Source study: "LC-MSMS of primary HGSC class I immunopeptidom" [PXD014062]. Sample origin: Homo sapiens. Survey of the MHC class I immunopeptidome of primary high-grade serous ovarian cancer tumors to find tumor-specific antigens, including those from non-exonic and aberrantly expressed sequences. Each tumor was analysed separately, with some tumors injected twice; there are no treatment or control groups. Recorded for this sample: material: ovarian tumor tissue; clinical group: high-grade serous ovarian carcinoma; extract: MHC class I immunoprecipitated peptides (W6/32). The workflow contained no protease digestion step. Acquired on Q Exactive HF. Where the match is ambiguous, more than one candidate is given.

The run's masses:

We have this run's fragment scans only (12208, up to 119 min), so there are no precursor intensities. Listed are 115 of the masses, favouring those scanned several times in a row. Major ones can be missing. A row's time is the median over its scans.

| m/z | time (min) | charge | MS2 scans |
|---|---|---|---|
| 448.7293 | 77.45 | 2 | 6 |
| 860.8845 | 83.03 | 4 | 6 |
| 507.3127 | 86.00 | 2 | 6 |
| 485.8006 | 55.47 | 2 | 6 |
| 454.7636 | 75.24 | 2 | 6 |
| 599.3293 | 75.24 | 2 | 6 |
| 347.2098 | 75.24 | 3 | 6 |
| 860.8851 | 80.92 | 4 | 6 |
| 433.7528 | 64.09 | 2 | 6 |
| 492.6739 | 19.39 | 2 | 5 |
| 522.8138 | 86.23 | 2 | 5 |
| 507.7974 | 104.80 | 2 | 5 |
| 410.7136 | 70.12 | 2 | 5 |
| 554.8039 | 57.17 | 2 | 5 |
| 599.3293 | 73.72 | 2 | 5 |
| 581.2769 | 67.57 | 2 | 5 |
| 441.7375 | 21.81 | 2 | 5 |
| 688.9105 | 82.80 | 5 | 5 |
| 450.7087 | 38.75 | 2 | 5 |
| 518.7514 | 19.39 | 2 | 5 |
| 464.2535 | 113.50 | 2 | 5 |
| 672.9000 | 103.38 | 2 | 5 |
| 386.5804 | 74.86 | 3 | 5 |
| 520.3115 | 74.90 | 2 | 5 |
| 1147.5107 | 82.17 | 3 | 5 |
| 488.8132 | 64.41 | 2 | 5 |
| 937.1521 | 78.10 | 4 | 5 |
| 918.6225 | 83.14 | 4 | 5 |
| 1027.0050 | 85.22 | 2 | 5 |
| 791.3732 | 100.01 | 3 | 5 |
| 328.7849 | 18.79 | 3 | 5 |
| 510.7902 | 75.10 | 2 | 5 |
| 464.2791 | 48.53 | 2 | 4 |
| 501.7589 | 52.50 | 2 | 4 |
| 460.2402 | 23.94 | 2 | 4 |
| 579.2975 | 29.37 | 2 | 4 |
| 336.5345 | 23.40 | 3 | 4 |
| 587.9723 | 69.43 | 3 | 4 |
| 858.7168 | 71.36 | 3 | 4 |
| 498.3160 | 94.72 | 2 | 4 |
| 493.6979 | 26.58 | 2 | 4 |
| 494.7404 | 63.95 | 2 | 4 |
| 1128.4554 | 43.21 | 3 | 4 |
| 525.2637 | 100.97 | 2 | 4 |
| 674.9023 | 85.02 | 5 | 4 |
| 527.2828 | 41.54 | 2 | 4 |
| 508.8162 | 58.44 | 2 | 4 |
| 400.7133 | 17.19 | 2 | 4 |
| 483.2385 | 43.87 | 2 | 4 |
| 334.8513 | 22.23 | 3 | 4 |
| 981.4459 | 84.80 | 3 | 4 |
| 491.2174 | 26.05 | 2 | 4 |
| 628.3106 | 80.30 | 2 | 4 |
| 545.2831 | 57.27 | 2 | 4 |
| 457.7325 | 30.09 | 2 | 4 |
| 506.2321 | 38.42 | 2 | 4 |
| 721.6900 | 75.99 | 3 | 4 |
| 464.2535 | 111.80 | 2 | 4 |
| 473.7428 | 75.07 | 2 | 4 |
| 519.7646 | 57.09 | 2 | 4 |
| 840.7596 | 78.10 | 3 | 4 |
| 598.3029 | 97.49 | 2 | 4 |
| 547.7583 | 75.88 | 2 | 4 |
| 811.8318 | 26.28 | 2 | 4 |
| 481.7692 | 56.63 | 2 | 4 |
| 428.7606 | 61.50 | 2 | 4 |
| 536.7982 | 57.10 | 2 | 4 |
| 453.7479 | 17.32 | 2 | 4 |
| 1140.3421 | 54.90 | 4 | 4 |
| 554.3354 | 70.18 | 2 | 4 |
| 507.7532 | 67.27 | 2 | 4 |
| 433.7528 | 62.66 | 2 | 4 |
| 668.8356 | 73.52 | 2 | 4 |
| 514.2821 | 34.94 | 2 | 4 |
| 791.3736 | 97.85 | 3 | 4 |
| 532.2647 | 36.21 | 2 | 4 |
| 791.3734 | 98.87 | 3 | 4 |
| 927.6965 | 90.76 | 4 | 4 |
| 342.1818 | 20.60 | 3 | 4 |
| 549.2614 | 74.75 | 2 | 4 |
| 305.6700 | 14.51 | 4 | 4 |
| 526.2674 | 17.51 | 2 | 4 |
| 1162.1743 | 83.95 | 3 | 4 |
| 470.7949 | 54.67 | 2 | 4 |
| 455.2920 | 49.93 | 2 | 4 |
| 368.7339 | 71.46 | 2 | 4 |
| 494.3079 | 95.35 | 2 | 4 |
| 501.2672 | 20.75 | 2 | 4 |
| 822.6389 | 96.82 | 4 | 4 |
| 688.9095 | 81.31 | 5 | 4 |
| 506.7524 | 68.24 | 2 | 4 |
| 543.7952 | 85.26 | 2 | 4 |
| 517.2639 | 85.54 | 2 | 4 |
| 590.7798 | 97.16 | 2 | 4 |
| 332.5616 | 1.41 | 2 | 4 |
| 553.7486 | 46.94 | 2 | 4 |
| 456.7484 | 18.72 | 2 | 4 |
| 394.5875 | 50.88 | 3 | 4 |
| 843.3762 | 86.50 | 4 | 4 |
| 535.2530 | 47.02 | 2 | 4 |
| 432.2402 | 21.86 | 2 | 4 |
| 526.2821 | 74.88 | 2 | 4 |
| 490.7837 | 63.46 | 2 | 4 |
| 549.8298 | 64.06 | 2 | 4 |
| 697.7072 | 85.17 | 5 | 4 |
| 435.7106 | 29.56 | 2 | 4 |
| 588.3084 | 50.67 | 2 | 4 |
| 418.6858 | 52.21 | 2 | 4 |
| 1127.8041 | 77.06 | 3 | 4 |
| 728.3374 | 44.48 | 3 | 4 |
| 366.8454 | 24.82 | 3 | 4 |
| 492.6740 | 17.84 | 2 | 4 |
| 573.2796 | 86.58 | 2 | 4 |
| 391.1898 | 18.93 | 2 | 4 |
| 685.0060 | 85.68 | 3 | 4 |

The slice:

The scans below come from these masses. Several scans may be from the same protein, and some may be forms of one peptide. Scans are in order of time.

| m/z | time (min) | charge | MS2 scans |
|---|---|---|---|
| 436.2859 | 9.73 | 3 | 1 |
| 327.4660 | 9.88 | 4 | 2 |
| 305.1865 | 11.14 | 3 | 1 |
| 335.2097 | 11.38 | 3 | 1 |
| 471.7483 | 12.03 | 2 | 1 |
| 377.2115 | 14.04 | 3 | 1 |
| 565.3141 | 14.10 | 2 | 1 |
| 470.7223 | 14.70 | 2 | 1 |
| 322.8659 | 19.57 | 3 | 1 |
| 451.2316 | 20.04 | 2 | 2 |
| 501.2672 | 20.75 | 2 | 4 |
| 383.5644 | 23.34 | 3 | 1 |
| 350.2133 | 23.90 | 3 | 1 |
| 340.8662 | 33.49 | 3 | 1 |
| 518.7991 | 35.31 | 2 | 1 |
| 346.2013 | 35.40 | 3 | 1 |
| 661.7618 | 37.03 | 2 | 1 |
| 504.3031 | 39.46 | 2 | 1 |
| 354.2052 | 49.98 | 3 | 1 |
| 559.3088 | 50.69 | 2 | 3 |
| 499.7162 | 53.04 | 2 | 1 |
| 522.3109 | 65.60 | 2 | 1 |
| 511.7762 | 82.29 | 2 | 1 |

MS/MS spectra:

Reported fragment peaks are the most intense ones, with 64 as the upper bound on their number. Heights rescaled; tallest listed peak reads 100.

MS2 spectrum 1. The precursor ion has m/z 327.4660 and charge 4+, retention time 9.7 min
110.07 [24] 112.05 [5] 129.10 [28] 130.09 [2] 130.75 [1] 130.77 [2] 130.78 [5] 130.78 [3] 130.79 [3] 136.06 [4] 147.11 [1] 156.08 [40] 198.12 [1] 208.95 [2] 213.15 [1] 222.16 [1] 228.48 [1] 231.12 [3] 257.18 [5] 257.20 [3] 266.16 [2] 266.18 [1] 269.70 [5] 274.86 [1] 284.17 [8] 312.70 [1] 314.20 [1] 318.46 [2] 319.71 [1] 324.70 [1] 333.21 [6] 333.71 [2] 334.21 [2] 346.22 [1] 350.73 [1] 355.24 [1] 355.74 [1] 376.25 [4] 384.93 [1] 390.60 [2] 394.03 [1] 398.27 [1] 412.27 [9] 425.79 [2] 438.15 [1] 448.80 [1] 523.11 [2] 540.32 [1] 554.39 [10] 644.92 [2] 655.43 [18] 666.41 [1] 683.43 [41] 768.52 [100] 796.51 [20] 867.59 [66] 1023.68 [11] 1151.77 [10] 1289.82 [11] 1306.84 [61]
Best candidate: RRIKEIVKKH [confident]
Protein: Heat shock protein HSP 90-alpha (HSP90AA1, P07900) (or a close relative)
Annotated peaks:
ion	m/z
y1	156.08
y2	284.17
y3	412.27
b4	554.39
b5	683.43
b5^3+	228.48
b6	796.51
b6^3+	266.18
b8	1023.68
b9	1151.77
y2-18	266.16
y3-17^2+	198.12
b5-17	666.41
b5-18^2+	333.21
b5-17^2+	333.71
a5	655.43
a6	768.52
p	1306.84
imm(H)	110.07

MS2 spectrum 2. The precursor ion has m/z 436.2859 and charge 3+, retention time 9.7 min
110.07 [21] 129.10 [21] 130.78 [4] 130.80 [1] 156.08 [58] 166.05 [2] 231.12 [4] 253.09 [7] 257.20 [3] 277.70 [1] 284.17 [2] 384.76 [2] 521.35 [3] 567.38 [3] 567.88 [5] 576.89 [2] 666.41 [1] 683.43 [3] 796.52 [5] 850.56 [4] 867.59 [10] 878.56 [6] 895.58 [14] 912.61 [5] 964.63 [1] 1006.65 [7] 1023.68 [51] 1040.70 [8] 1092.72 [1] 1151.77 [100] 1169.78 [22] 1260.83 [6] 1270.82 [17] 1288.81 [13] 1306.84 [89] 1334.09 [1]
The same neutral mass as scan 1, at another charge and at about the same time. Shared peaks include scan 1's b5, b6, b8, b9, y1 and y2.
Best candidate: RRIKEIVKKH [confident]
Protein: Heat shock protein HSP 90-alpha (HSP90AA1, P07900) (or a close relative)
Annotated peaks:
ion	m/z
y1	156.08
y2	284.17
b4^2+	277.70
b5	683.43
b6	796.52
b7	895.58
b8	1023.68
b9	1151.77
b5-17	666.41
b7-17	878.56
b8-17	1006.65
b9-18^2+	567.38
b9-17^2+	567.88
a7	867.59
p	1306.84
int(KK)	257.20
imm(H)	110.07

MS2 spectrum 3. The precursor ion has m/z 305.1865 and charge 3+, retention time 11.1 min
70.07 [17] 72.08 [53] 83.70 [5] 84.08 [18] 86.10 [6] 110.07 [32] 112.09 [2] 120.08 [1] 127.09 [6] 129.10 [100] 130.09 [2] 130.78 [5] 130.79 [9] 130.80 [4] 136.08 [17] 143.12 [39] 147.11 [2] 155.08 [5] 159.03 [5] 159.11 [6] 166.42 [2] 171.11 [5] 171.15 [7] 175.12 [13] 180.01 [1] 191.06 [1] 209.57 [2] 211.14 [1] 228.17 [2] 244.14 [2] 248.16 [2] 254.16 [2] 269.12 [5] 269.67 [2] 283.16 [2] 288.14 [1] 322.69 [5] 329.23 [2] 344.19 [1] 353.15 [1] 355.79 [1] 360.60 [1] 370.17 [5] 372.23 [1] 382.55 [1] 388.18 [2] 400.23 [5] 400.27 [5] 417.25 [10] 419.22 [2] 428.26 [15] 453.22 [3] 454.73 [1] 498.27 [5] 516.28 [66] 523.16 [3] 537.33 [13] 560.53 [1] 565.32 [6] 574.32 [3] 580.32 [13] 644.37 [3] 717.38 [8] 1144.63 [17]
Best candidate: AVVKPGNTK [confident]
Protein: F-box only protein 34 (FBXO34, Q9NWN3)
Annotated peaks:
ion	m/z
y1	147.11
y2	248.16
y4	419.22
y5	516.28
y6	644.37
y6^2+	322.69
y7^2+	372.23
b2	171.11
y1-18	129.10
y1-17	130.09
y3-18	344.19
y5-18	498.27
a2	143.12
int(PGN)	269.12
int(PGNT)	370.17
imm(P)	70.07
imm(V)	72.08
imm(K-17)	84.08

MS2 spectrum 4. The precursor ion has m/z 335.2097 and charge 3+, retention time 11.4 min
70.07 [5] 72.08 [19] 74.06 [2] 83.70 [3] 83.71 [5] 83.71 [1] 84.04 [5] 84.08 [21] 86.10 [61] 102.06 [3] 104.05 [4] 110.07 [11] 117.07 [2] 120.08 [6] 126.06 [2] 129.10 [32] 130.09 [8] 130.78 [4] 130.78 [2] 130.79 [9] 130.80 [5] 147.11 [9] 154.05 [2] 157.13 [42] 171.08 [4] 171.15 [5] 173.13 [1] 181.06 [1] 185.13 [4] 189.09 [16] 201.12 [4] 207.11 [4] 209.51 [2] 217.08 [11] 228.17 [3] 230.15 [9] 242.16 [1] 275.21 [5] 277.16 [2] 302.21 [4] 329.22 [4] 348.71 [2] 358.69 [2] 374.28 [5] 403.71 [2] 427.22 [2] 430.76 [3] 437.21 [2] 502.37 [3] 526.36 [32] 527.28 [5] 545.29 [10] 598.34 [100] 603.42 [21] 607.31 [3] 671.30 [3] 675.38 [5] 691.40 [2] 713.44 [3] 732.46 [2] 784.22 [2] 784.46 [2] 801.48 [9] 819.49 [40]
Best candidate: AISETKVKK [confident]
Protein: Mediator of RNA polymerase II transcription subunit 12 (MED12, Q93074)
Annotated peaks:
ion	m/z
y1	147.11
y1^2+	74.06
y2	275.21
y3	374.28
y4	502.37
y5	603.42
y5^2+	302.21
y6	732.46
y7	819.49
b2	185.13
y1-18	129.10
y1-17	130.09
y7-18	801.48
a2	157.13
int(TKV)	329.22
imm(V)	72.08
imm(E-18)	84.04
imm(K-17)	84.08
imm(L/I)	86.10
imm(E)	102.06

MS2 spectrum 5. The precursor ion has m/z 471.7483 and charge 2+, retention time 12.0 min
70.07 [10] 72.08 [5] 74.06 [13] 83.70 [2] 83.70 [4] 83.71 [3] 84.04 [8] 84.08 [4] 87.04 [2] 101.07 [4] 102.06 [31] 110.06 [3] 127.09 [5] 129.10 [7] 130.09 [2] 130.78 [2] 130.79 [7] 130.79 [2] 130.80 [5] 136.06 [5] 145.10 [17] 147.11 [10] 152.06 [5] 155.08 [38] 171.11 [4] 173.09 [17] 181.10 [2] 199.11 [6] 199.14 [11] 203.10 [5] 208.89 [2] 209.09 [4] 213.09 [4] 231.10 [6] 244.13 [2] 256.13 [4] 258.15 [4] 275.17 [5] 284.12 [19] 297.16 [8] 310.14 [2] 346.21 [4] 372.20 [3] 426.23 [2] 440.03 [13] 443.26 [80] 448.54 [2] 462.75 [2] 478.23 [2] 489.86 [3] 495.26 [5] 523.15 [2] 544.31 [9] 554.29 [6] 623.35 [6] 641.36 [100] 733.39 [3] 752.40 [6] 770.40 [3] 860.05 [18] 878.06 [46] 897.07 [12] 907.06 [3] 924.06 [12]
Best candidate: ATEPTPAQK [confident]
Protein: B-cell CLL/lymphoma 9 protein (BCL9, O00512)
Annotated peaks:
ion	m/z
y1	147.11
y2	275.17
y3	346.21
y4	443.26
y5	544.31
y6	641.36
y7	770.40
b2	173.09
y1-18	129.10
y1-17	130.09
y2-17	258.15
y4-17	426.23
y6-18	623.35
y7-18	752.40
b2-18	155.08
b3-18	284.12
a2	145.10
p-18^2+	462.75
int(PT-28)	171.11
int(PT-18)	181.10
int(PT)	199.11
int(TE-28)	203.10
int(TE-18)	213.09
int(TE)	231.10
int(PAQ)	297.16
int(PTPAQ)	495.26
imm(P)	70.07
imm(T)	74.06
imm(E-18)	84.04
imm(K-17)	84.08
imm(Q)	101.07
imm(E)	102.06

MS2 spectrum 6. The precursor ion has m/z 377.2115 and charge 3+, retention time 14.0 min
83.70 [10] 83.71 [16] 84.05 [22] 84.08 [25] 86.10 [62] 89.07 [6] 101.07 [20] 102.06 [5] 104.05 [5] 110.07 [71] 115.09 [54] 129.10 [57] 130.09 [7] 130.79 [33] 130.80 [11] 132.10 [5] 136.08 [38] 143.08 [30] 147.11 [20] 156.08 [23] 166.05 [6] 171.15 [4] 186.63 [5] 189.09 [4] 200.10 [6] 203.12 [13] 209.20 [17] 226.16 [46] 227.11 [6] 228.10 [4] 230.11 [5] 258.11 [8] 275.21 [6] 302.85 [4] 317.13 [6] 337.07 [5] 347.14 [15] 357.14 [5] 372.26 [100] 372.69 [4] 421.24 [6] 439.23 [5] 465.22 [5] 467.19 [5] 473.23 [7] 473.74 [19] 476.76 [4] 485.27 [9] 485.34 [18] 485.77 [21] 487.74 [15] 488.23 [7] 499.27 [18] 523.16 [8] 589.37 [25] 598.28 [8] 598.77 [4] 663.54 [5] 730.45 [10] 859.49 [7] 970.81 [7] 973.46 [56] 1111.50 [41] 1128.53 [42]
Best candidate: AAQESGTIPKK [confident]
Protein: Alkyldihydroxyacetonephosphate synthase, peroxisomal (AGPS, O00116)
Annotated peaks:
ion	m/z
y1	147.11
y2	275.21
y3	372.26
y3^2+	186.63
y4	485.34
y7	730.45
y8	859.49
b2	143.08
y1-18	129.10
y1-17	130.09
y8-18^2+	421.24
y9-18^2+	485.27
a2	115.09
imm(E-18)	84.05
imm(K-17)	84.08
imm(L/I)	86.10
imm(Q)	101.07
imm(E)	102.06

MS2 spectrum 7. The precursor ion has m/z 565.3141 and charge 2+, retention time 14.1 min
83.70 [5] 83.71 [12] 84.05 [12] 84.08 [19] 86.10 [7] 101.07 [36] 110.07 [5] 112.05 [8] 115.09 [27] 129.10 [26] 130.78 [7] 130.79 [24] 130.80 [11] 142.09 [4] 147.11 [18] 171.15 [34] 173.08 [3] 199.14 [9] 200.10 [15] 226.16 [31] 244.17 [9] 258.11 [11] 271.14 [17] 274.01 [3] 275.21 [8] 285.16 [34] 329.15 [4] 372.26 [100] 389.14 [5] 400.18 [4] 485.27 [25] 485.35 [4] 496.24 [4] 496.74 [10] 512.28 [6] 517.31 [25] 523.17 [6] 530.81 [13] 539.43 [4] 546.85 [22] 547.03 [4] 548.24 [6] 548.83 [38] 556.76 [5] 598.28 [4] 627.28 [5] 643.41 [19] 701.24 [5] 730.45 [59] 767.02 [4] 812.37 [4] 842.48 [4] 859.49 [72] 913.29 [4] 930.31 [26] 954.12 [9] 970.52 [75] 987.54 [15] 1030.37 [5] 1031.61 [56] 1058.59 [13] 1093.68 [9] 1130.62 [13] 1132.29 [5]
Same neutral mass as scan 6, in a different charge state and at about the same time. Recurring here: scan 6's y1, y2, y3, y4, y7 and y8.
Best candidate: AAQESGTIPKK [confident]
Protein: Alkyldihydroxyacetonephosphate synthase, peroxisomal (AGPS, O00116)
Annotated peaks:
ion	m/z
y1	147.11
y2	275.21
y3	372.26
y4	485.35
y6	643.41
y7	730.45
y8	859.49
y9	987.54
y10	1058.59
b3	271.14
b4	400.18
y1-18	129.10
y9-17	970.52
y9-18^2+	485.27
b7-18	627.28
a2	115.09
int(AQ)	200.10
int(PK)	226.16
int(QE)	258.11
int(AQE)	329.15
imm(E-18)	84.05
imm(K-17)	84.08
imm(L/I)	86.10
imm(Q)	101.07

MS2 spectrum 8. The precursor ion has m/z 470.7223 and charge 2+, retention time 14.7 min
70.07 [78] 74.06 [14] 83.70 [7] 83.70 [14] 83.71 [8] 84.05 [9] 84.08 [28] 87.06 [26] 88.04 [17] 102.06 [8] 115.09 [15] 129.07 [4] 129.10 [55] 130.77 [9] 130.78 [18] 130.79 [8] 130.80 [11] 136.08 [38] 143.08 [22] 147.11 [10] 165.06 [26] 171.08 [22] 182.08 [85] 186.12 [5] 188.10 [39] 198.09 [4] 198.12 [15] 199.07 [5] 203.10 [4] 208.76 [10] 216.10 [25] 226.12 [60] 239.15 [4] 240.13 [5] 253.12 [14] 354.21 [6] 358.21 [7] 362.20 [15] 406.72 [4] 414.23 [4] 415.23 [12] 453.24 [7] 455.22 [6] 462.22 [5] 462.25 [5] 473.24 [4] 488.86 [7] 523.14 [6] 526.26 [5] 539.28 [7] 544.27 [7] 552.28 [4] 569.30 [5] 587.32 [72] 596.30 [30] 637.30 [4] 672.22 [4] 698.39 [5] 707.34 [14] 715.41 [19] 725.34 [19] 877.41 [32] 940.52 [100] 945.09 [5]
Best candidate: NTEGKGTAY [probable]
Protein: Receptor-interacting serine/threonine-protein kinase 1 (RIPK1, Q13546)
Annotated peaks:
ion	m/z
y1	182.08
y2	253.12
y5	539.28
y6	596.30
y7	725.34
b2	216.10
y7-18	707.34
b2-18	198.09
b2-17	199.07
a1	87.06
a2	188.10
int(KGTA)	358.21
imm(T)	74.06
imm(E-18)	84.05
imm(K-17)	84.08
imm(E)	102.06
imm(Y)	136.08

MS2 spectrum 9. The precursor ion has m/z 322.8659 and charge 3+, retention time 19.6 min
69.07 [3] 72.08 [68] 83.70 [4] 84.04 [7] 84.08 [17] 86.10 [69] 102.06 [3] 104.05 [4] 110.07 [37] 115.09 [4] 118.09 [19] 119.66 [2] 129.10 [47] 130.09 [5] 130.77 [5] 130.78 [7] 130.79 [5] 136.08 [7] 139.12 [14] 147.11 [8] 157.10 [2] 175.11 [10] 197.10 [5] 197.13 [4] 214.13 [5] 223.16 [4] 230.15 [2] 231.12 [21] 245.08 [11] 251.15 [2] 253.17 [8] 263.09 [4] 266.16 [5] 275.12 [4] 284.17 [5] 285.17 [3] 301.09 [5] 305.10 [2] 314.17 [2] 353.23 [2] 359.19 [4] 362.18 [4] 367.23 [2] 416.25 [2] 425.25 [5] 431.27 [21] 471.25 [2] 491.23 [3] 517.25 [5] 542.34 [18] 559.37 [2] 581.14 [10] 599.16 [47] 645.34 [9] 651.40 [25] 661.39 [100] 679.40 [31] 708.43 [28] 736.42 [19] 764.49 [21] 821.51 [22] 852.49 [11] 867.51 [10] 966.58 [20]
Best candidate: IRSGKHIGV [confident]
Protein: Heterogeneous nuclear ribonucleoprotein Q (SYNCRIP, O60506)
Annotated peaks:
ion	m/z
y1	118.09
y2	175.11
y4	425.25
b5	542.34
b6	679.40
y2-18	157.10
b2-17	253.17
b6-18	661.39
b8-18^2+	416.25
a6	651.40
p	966.58
int(HI-28)	223.16
int(HI)	251.15
int(KH)	266.16
imm(V)	72.08
imm(K-17)	84.08
imm(L/I)	86.10
imm(H)	110.07

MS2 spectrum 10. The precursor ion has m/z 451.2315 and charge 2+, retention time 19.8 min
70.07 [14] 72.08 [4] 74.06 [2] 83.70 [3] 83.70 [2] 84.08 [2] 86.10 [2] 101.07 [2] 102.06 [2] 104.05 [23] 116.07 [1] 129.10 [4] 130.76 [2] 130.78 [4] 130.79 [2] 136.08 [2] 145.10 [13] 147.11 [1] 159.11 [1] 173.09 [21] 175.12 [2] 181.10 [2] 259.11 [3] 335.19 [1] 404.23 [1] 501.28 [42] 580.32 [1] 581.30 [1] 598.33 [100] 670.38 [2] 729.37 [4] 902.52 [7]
Best candidate: TAMPPGTAR [confident]
Protein: Intraflagellar transport protein 74 homolog (IFT74, Q96LB3)
Annotated peaks:
ion	m/z
y1	175.12
y4	404.23
y5	501.28
y6	598.33
y7	729.37
b2	173.09
y6-18	580.32
y6-17	581.30
a1	74.06
a2	145.10
imm(P)	70.07
imm(M)	104.05

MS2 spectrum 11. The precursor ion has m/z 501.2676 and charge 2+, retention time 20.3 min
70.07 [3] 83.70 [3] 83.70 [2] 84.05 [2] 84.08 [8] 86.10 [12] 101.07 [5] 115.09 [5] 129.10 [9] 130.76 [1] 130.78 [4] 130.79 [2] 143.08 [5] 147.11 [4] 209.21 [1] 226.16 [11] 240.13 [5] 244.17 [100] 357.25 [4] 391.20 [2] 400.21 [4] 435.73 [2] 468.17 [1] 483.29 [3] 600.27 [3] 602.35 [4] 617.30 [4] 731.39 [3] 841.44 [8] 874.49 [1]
Against scan 6, this peptide measures about 128.09 Da lighter. Shared peaks include that scan's b2 and y1. Shifted by that mass: that scan's y3 to 244.17 (y2 here), y4 to 357.25 (y3 here), y7 to 602.35 (y6 here), y8 to 731.39 (y7 here).
Best candidate: AAQESGTIPK [confident]
Protein: Alkyldihydroxyacetonephosphate synthase, peroxisomal (AGPS, O00116)
Annotated peaks:
ion	m/z
y1	147.11
y2	244.17
y3	357.25
y6	602.35
y7	731.39
b2	143.08
y1-18	129.10
y2-18	226.16
y8-18	841.44
a2	115.09
imm(P)	70.07
imm(E-18)	84.05
imm(K-17)	84.08
imm(L/I)	86.10
imm(Q)	101.07

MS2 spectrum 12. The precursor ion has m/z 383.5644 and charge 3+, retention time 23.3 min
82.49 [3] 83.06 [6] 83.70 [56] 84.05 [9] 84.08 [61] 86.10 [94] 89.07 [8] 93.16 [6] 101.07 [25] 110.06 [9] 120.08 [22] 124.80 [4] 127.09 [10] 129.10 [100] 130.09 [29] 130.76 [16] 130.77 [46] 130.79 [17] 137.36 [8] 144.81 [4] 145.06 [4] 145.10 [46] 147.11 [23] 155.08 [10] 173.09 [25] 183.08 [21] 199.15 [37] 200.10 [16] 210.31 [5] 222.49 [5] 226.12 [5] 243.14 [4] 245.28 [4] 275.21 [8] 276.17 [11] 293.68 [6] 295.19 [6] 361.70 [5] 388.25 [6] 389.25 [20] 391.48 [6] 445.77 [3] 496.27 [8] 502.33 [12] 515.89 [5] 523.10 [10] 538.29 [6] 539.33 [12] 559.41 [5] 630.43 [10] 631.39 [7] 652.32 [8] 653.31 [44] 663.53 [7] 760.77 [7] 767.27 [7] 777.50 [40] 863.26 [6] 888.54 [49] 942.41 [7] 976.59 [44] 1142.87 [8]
Best candidate: ATAQFKINKK [confident]
Protein: Kinetochore protein Nuf2 (NUF2, Q9BZD4)
Annotated peaks:
ion	m/z
y1	147.11
y2	275.21
y3	389.25
y4	502.33
y5	630.43
y6	777.50
y8	976.59
y9^2+	539.33
b2	173.09
y1-18	129.10
y1-17	130.09
y7-17	888.54
b2-18	155.08
b3-18	226.12
a2	145.10
int(AQ)	200.10
int(NK)	243.14
int(FK)	276.17
imm(Q-17)	84.05
imm(K-17)	84.08
imm(L/I)	86.10
imm(Q)	101.07
imm(F)	120.08

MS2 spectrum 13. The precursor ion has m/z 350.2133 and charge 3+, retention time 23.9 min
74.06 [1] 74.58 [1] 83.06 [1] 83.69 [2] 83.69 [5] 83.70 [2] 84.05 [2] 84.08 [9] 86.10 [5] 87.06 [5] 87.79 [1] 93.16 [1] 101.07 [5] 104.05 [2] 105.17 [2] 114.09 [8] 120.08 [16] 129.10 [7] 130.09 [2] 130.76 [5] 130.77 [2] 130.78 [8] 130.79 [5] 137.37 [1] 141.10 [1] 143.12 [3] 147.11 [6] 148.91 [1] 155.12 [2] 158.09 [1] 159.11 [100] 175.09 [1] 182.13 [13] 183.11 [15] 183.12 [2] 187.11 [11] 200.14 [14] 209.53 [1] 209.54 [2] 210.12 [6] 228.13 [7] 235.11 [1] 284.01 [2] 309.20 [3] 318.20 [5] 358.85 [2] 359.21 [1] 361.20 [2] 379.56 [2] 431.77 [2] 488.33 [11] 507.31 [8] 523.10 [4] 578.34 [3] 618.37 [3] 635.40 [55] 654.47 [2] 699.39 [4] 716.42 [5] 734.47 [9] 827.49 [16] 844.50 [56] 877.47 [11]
Best candidate: SVQVFGRKK [confident]
Protein: Small ribosomal subunit protein uS9 (RPS16, P62249)
Annotated peaks:
ion	m/z
y1	147.11
y1^2+	74.06
y4	488.33
y5	635.40
y5^2+	318.20
y6	734.47
y7^2+	431.77
b2	187.11
y1-18	129.10
y1-17	130.09
y5-17	618.37
a2	159.11
int(VQ-28)	200.14
int(VQ)	228.13
int(FGR)	361.20
imm(Q-17)	84.05
imm(K-17)	84.08
imm(Q)	101.07
imm(F)	120.08

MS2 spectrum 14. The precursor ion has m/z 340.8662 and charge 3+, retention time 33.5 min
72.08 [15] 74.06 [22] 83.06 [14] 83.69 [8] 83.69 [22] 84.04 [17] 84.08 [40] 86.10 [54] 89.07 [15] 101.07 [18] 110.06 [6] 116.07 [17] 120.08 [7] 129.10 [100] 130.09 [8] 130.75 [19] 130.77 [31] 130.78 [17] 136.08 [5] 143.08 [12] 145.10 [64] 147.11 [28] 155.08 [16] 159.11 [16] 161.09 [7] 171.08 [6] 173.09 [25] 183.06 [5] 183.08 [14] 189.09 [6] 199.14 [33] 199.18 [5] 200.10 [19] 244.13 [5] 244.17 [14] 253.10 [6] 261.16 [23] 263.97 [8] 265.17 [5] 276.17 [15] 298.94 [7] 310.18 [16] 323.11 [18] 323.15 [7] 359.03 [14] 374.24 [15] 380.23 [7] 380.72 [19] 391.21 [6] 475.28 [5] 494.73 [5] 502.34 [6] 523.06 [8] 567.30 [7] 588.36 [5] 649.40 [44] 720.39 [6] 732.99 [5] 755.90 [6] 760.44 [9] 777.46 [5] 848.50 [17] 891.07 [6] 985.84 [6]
Against scan 12, this peptide measures about 128.09 Da lighter. Recurring here: that scan's b2 and y1. Shifted by that mass: scan 12's y3 to 261.16 (y2 here), y4 to 374.24 (y3 here), y5 to 502.34 (y4 here), y6 to 649.40 (y5 here), y8 to 848.50 (y7 here).
Best candidate: ATAQFKINK [confident]
Protein: Kinetochore protein Nuf2 (NUF2, Q9BZD4)
Annotated peaks:
ion	m/z
y1	147.11
y1^2+	74.06
y2	261.16
y3	374.24
y4	502.34
y5	649.40
y6	777.46
y7	848.50
y8^2+	475.28
b2	173.09
b3	244.13
b7	760.44
b7^2+	380.72
y1-18	129.10
y1-17	130.09
b2-18	155.08
a2	145.10
imm(Q-17)	84.04
imm(K-17)	84.08
imm(L/I)	86.10
imm(Q)	101.07
imm(F)	120.08

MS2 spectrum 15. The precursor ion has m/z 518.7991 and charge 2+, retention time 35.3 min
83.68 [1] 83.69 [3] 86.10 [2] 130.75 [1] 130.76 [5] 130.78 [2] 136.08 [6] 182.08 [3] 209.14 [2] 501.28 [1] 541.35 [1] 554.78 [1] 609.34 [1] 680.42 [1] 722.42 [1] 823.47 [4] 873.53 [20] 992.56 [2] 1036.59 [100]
Best candidate: GRTIIRSAY [probable]
Protein: DIS3-like exonuclease 1 (DIS3L, Q8TF46)
Annotated peaks:
ion	m/z
y1	182.08
y5	609.34
y6	722.42
y7	823.47
b5	541.35
b6-17	680.42
p	1036.59
imm(L/I)	86.10
imm(Y)	136.08

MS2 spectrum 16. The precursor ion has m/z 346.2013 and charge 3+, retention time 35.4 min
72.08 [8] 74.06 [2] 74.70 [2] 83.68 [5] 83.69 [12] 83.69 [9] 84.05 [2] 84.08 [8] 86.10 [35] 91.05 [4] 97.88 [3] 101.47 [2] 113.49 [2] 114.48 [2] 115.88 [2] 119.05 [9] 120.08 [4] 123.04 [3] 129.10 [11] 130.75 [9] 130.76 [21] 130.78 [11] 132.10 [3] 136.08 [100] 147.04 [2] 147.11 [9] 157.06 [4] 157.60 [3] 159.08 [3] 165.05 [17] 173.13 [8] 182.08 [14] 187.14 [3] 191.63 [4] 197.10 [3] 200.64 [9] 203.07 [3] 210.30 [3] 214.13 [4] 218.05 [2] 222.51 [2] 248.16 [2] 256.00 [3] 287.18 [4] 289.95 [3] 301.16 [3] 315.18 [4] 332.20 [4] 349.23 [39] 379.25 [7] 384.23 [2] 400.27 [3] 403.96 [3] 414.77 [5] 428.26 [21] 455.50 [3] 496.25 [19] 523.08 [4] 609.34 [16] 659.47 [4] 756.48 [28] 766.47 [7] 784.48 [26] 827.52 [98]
Best candidate: GRTIIRSAY [confident]
Protein: DIS3-like exonuclease 1 (DIS3L, Q8TF46)
Annotated peaks:
ion	m/z
y1	182.08
y4	496.25
y5	609.34
b2	214.13
b3	315.18
b4	428.26
b6^2+	349.23
b7	784.48
b2-17	197.10
b7-18	766.47
b7-17^2+	384.23
a3	287.18
a4	400.27
a7	756.48
int(SA)	159.08
imm(T)	74.06
imm(L/I)	86.10
imm(Y)	136.08

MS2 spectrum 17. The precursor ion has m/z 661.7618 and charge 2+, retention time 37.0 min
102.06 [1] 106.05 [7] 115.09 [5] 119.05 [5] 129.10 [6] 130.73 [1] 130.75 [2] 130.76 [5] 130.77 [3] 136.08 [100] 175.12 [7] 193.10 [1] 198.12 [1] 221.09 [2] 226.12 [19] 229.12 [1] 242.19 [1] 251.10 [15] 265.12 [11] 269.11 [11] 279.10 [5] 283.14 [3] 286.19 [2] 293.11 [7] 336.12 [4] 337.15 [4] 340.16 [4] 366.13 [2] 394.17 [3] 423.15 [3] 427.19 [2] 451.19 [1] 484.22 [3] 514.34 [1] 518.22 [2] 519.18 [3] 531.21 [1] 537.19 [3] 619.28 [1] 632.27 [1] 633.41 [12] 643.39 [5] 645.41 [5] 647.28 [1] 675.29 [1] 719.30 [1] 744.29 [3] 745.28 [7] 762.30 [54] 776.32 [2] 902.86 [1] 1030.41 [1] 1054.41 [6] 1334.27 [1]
Best candidate: YEPQGGSGYDYS [confident]
Protein: Heterogeneous nuclear ribonucleoprotein K (HNRNPK, P61978)
Annotated peaks:
ion	m/z
y1	106.05
y2	269.11
y10	1030.41
b2	293.11
b4	518.22
b6	632.27
b7	719.30
b8	776.32
b10	1054.41
y2-18	251.10
y3-18	366.13
a2	265.12
int(GY-28)	193.10
int(PQ-28)	198.12
int(GY)	221.09
int(PQ)	226.12
int(YD)	279.10
int(PQG)	283.14
int(GYD)	336.12
int(PQGG)	340.16
int(SGYD)	423.15
int(PQGGS)	427.19
int(PQGGSG)	484.22
imm(E)	102.06
imm(Y)	136.08

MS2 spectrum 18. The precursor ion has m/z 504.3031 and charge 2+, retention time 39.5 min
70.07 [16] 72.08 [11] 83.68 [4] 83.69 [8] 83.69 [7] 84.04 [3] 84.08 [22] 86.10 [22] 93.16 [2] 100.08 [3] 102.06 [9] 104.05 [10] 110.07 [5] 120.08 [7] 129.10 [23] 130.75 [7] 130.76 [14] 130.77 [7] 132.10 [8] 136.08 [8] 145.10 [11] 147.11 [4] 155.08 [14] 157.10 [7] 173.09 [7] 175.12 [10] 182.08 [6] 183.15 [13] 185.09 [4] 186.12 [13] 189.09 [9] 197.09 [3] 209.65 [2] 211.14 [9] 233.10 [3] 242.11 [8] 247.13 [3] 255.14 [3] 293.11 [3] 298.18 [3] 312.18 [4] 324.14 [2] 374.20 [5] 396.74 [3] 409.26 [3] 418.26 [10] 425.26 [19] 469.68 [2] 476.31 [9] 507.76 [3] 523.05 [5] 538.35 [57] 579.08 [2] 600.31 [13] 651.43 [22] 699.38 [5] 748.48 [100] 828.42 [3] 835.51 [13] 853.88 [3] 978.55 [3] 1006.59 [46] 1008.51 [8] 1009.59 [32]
Best candidate: ATSPIIIHR [confident]
Protein: Origin recognition complex subunit 3 (ORC3, Q9UBD5)
Annotated peaks:
ion	m/z
y1	175.12
y2	312.18
y3	425.26
y4	538.35
y5	651.43
y6	748.48
y7	835.51
y7^2+	418.26
b2	173.09
y7-18^2+	409.26
b2-18	155.08
b3-18	242.11
a2	145.10
int(SP-28)	157.10
int(PI-28)	183.15
int(SP)	185.09
int(TS)	189.09
int(PI)	211.14
int(SPI)	298.18
imm(P)	70.07
imm(L/I)	86.10
imm(H)	110.07

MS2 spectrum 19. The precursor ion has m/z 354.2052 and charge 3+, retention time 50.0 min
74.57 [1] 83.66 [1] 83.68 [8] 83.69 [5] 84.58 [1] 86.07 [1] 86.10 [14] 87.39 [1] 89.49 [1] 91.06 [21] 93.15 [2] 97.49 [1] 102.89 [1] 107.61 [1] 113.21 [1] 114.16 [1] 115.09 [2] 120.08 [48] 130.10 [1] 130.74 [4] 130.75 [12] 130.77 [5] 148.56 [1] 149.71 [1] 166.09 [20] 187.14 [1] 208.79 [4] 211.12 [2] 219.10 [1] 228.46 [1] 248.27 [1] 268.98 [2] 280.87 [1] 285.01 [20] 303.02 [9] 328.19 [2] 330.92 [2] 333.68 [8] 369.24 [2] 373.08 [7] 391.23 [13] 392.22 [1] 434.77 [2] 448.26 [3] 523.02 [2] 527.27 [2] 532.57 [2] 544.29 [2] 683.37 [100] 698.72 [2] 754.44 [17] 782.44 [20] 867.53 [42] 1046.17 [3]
Best candidate: ARNNARVIF [confident]
Protein: Dolichyl-diphosphooligosaccharide--protein glycosyltransferase 48 kDa subunit (DDOST, P39656)
Annotated peaks:
ion	m/z
y1	166.09
b5	527.27
b6	683.37
b7	782.44
b8^2+	448.26
b2-17	211.12
b6-17^2+	333.68
a7	754.44
imm(L/I)	86.10
imm(F)	120.08

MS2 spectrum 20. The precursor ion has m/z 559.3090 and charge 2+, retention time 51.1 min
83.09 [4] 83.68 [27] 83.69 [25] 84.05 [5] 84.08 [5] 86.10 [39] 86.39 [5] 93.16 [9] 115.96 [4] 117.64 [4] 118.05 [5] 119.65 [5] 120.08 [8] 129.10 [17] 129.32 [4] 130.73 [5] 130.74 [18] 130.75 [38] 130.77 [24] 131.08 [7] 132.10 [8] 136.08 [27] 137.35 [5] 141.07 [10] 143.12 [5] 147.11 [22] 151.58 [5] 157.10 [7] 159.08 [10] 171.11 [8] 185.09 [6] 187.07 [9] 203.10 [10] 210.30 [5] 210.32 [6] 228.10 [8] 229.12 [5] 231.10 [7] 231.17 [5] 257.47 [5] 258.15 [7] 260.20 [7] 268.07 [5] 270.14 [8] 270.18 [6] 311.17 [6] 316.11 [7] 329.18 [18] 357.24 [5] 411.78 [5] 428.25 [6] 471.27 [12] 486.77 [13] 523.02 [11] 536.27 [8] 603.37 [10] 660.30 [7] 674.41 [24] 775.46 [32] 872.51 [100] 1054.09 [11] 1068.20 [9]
Best candidate: GTSPTAETILK [confident]
Protein: Double-stranded RNA-binding protein Staufen homolog 1 (STAU1, O95793)
Annotated peaks:
ion	m/z
y1	147.11
y2	260.20
y5	603.37
y6	674.41
y7	775.46
y8	872.51
b2	159.08
y1-18	129.10
y8-17^2+	428.25
y9-18^2+	471.27
b2-18	141.07
b3-18	228.10
a2	131.08
int(PTA)	270.14
imm(E-18)	84.05
imm(K-17)	84.08
imm(L/I)	86.10

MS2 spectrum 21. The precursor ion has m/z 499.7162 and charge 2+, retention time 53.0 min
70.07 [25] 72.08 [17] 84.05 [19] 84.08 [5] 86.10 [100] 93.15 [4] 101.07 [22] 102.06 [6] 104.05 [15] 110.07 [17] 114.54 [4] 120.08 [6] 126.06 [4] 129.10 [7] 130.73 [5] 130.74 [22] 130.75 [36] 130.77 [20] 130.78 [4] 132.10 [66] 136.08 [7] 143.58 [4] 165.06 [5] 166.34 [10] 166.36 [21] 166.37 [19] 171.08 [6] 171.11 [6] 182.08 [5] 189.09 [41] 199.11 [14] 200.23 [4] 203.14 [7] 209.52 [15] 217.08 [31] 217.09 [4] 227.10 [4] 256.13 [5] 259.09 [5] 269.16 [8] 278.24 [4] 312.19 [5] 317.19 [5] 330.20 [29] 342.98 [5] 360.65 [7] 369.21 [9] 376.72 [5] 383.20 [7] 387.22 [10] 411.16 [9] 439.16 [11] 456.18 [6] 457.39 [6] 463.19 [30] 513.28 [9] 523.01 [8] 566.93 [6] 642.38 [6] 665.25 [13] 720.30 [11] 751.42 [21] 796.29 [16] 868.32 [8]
Best candidate: GEDHPEMAL [likely]
Protein: Clustered mitochondria protein homolog (CLUH, O75153), if the peptide is right
Annotated peaks:
ion	m/z
y1	132.10
y2	203.14
b4	439.16
b6	665.25
b7	796.29
a4	411.16
imm(P)	70.07
imm(E-18)	84.05
imm(L/I)	86.10
imm(E)	102.06
imm(M)	104.05
imm(H)	110.07

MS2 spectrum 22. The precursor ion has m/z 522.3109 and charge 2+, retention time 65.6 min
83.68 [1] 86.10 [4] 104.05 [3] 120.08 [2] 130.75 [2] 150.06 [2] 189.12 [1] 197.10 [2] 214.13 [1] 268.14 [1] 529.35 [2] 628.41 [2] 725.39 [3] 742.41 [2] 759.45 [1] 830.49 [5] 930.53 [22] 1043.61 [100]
Best candidate: GRAMVARLGL [confident]
Protein: Signal transducer CD24 (CD24, P25063)
Annotated peaks:
ion	m/z
y2	189.12
y5	529.35
y6	628.41
y7	759.45
y8	830.49
b2	214.13
b7	742.41
b2-17	197.10
b3-17	268.14
b7-17	725.39
p	1043.61
imm(L/I)	86.10
imm(M)	104.05

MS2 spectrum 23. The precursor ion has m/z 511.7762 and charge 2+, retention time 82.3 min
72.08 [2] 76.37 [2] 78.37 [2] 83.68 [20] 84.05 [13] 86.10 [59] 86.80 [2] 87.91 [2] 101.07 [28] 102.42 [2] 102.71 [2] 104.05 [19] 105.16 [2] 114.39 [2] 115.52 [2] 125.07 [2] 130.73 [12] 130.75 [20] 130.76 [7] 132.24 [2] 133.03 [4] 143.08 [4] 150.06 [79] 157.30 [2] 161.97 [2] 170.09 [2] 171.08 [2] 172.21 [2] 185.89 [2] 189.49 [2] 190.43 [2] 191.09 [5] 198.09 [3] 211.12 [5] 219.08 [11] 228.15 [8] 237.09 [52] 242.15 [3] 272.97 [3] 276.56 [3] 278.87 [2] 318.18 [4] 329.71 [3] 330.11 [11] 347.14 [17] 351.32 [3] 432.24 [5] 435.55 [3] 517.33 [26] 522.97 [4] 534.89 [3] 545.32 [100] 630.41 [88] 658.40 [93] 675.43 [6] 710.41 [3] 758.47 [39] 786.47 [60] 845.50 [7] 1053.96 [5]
Best candidate: ARFGLIQSM [confident]
Protein: IST1 homolog (IST1, P53990)
Annotated peaks:
ion	m/z
y1	150.06
y2	237.09
b2	228.15
b4	432.24
b5	545.32
b6	658.40
b6^2+	329.71
b7	786.47
y2-18	219.08
y3-18	347.14
b2-17	211.12
a5	517.33
a6	630.41
a7	758.47
int(IQ)	242.15
int(FGL)	318.18
imm(Q-17)	84.05
imm(L/I)	86.10
imm(Q)	101.07
imm(M)	104.05

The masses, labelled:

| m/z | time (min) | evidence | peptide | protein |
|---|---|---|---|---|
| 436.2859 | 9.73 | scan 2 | RRIKEIVKKH | HSP90AA1 (or a close relative) |
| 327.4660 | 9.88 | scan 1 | RRIKEIVKKH | HSP90AA1 (or a close relative) |
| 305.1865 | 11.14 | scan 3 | AVVKPGNTK | FBXO34 |
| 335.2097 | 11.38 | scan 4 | AISETKVKK | MED12 |
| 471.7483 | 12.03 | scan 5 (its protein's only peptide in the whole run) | ATEPTPAQK | BCL9 (rests on one peptide) |
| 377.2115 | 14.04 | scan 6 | AAQESGTIPKK | AGPS |
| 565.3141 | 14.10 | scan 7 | AAQESGTIPKK | AGPS |
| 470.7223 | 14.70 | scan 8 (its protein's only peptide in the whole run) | NTEGKGTAY | RIPK1 (rests on one peptide) |
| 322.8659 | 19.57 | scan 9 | IRSGKHIGV | SYNCRIP |
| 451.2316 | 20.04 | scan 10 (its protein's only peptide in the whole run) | TAMPPGTAR | IFT74 (rests on one peptide) |
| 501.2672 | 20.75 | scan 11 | AAQESGTIPK | AGPS |
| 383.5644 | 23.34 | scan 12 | ATAQFKINKK | NUF2 |
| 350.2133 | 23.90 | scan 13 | SVQVFGRKK | RPS16 |
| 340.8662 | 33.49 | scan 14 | ATAQFKINK | NUF2 |
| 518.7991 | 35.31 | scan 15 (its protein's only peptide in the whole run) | GRTIIRSAY | DIS3L (rests on one peptide) |
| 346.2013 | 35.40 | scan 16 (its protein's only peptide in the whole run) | GRTIIRSAY | DIS3L (rests on one peptide) |
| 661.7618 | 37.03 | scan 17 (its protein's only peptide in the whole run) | YEPQGGSGYDYS | HNRNPK (rests on one peptide) |
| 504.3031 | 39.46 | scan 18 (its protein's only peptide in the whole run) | ATSPIIIHR | ORC3 (rests on one peptide) |
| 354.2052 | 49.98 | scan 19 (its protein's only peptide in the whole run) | ARNNARVIF | DDOST (rests on one peptide) |
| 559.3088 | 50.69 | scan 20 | GTSPTAETILK | STAU1 |
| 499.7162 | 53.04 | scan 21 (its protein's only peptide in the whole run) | GEDHPEMAL (uncertain) | CLUH, if the peptide is right (rests on one peptide) |
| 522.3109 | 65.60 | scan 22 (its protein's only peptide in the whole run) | GRAMVARLGL | CD24 (rests on one peptide) |
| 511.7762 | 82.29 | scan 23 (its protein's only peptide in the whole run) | ARFGLIQSM | IST1 (rests on one peptide) |

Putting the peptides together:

- Scans 6, 7 and 11: 2 peptides of Alkyldihydroxyacetonephosphate synthase, peroxisomal (AGPS, O00116). These scans cover residues 76-86 of its 658 residues.
- Scans 12 and 14: 2 peptides of Kinetochore protein Nuf2 (NUF2, Q9BZD4). These scans cover residues 353-362 of its 464 residues.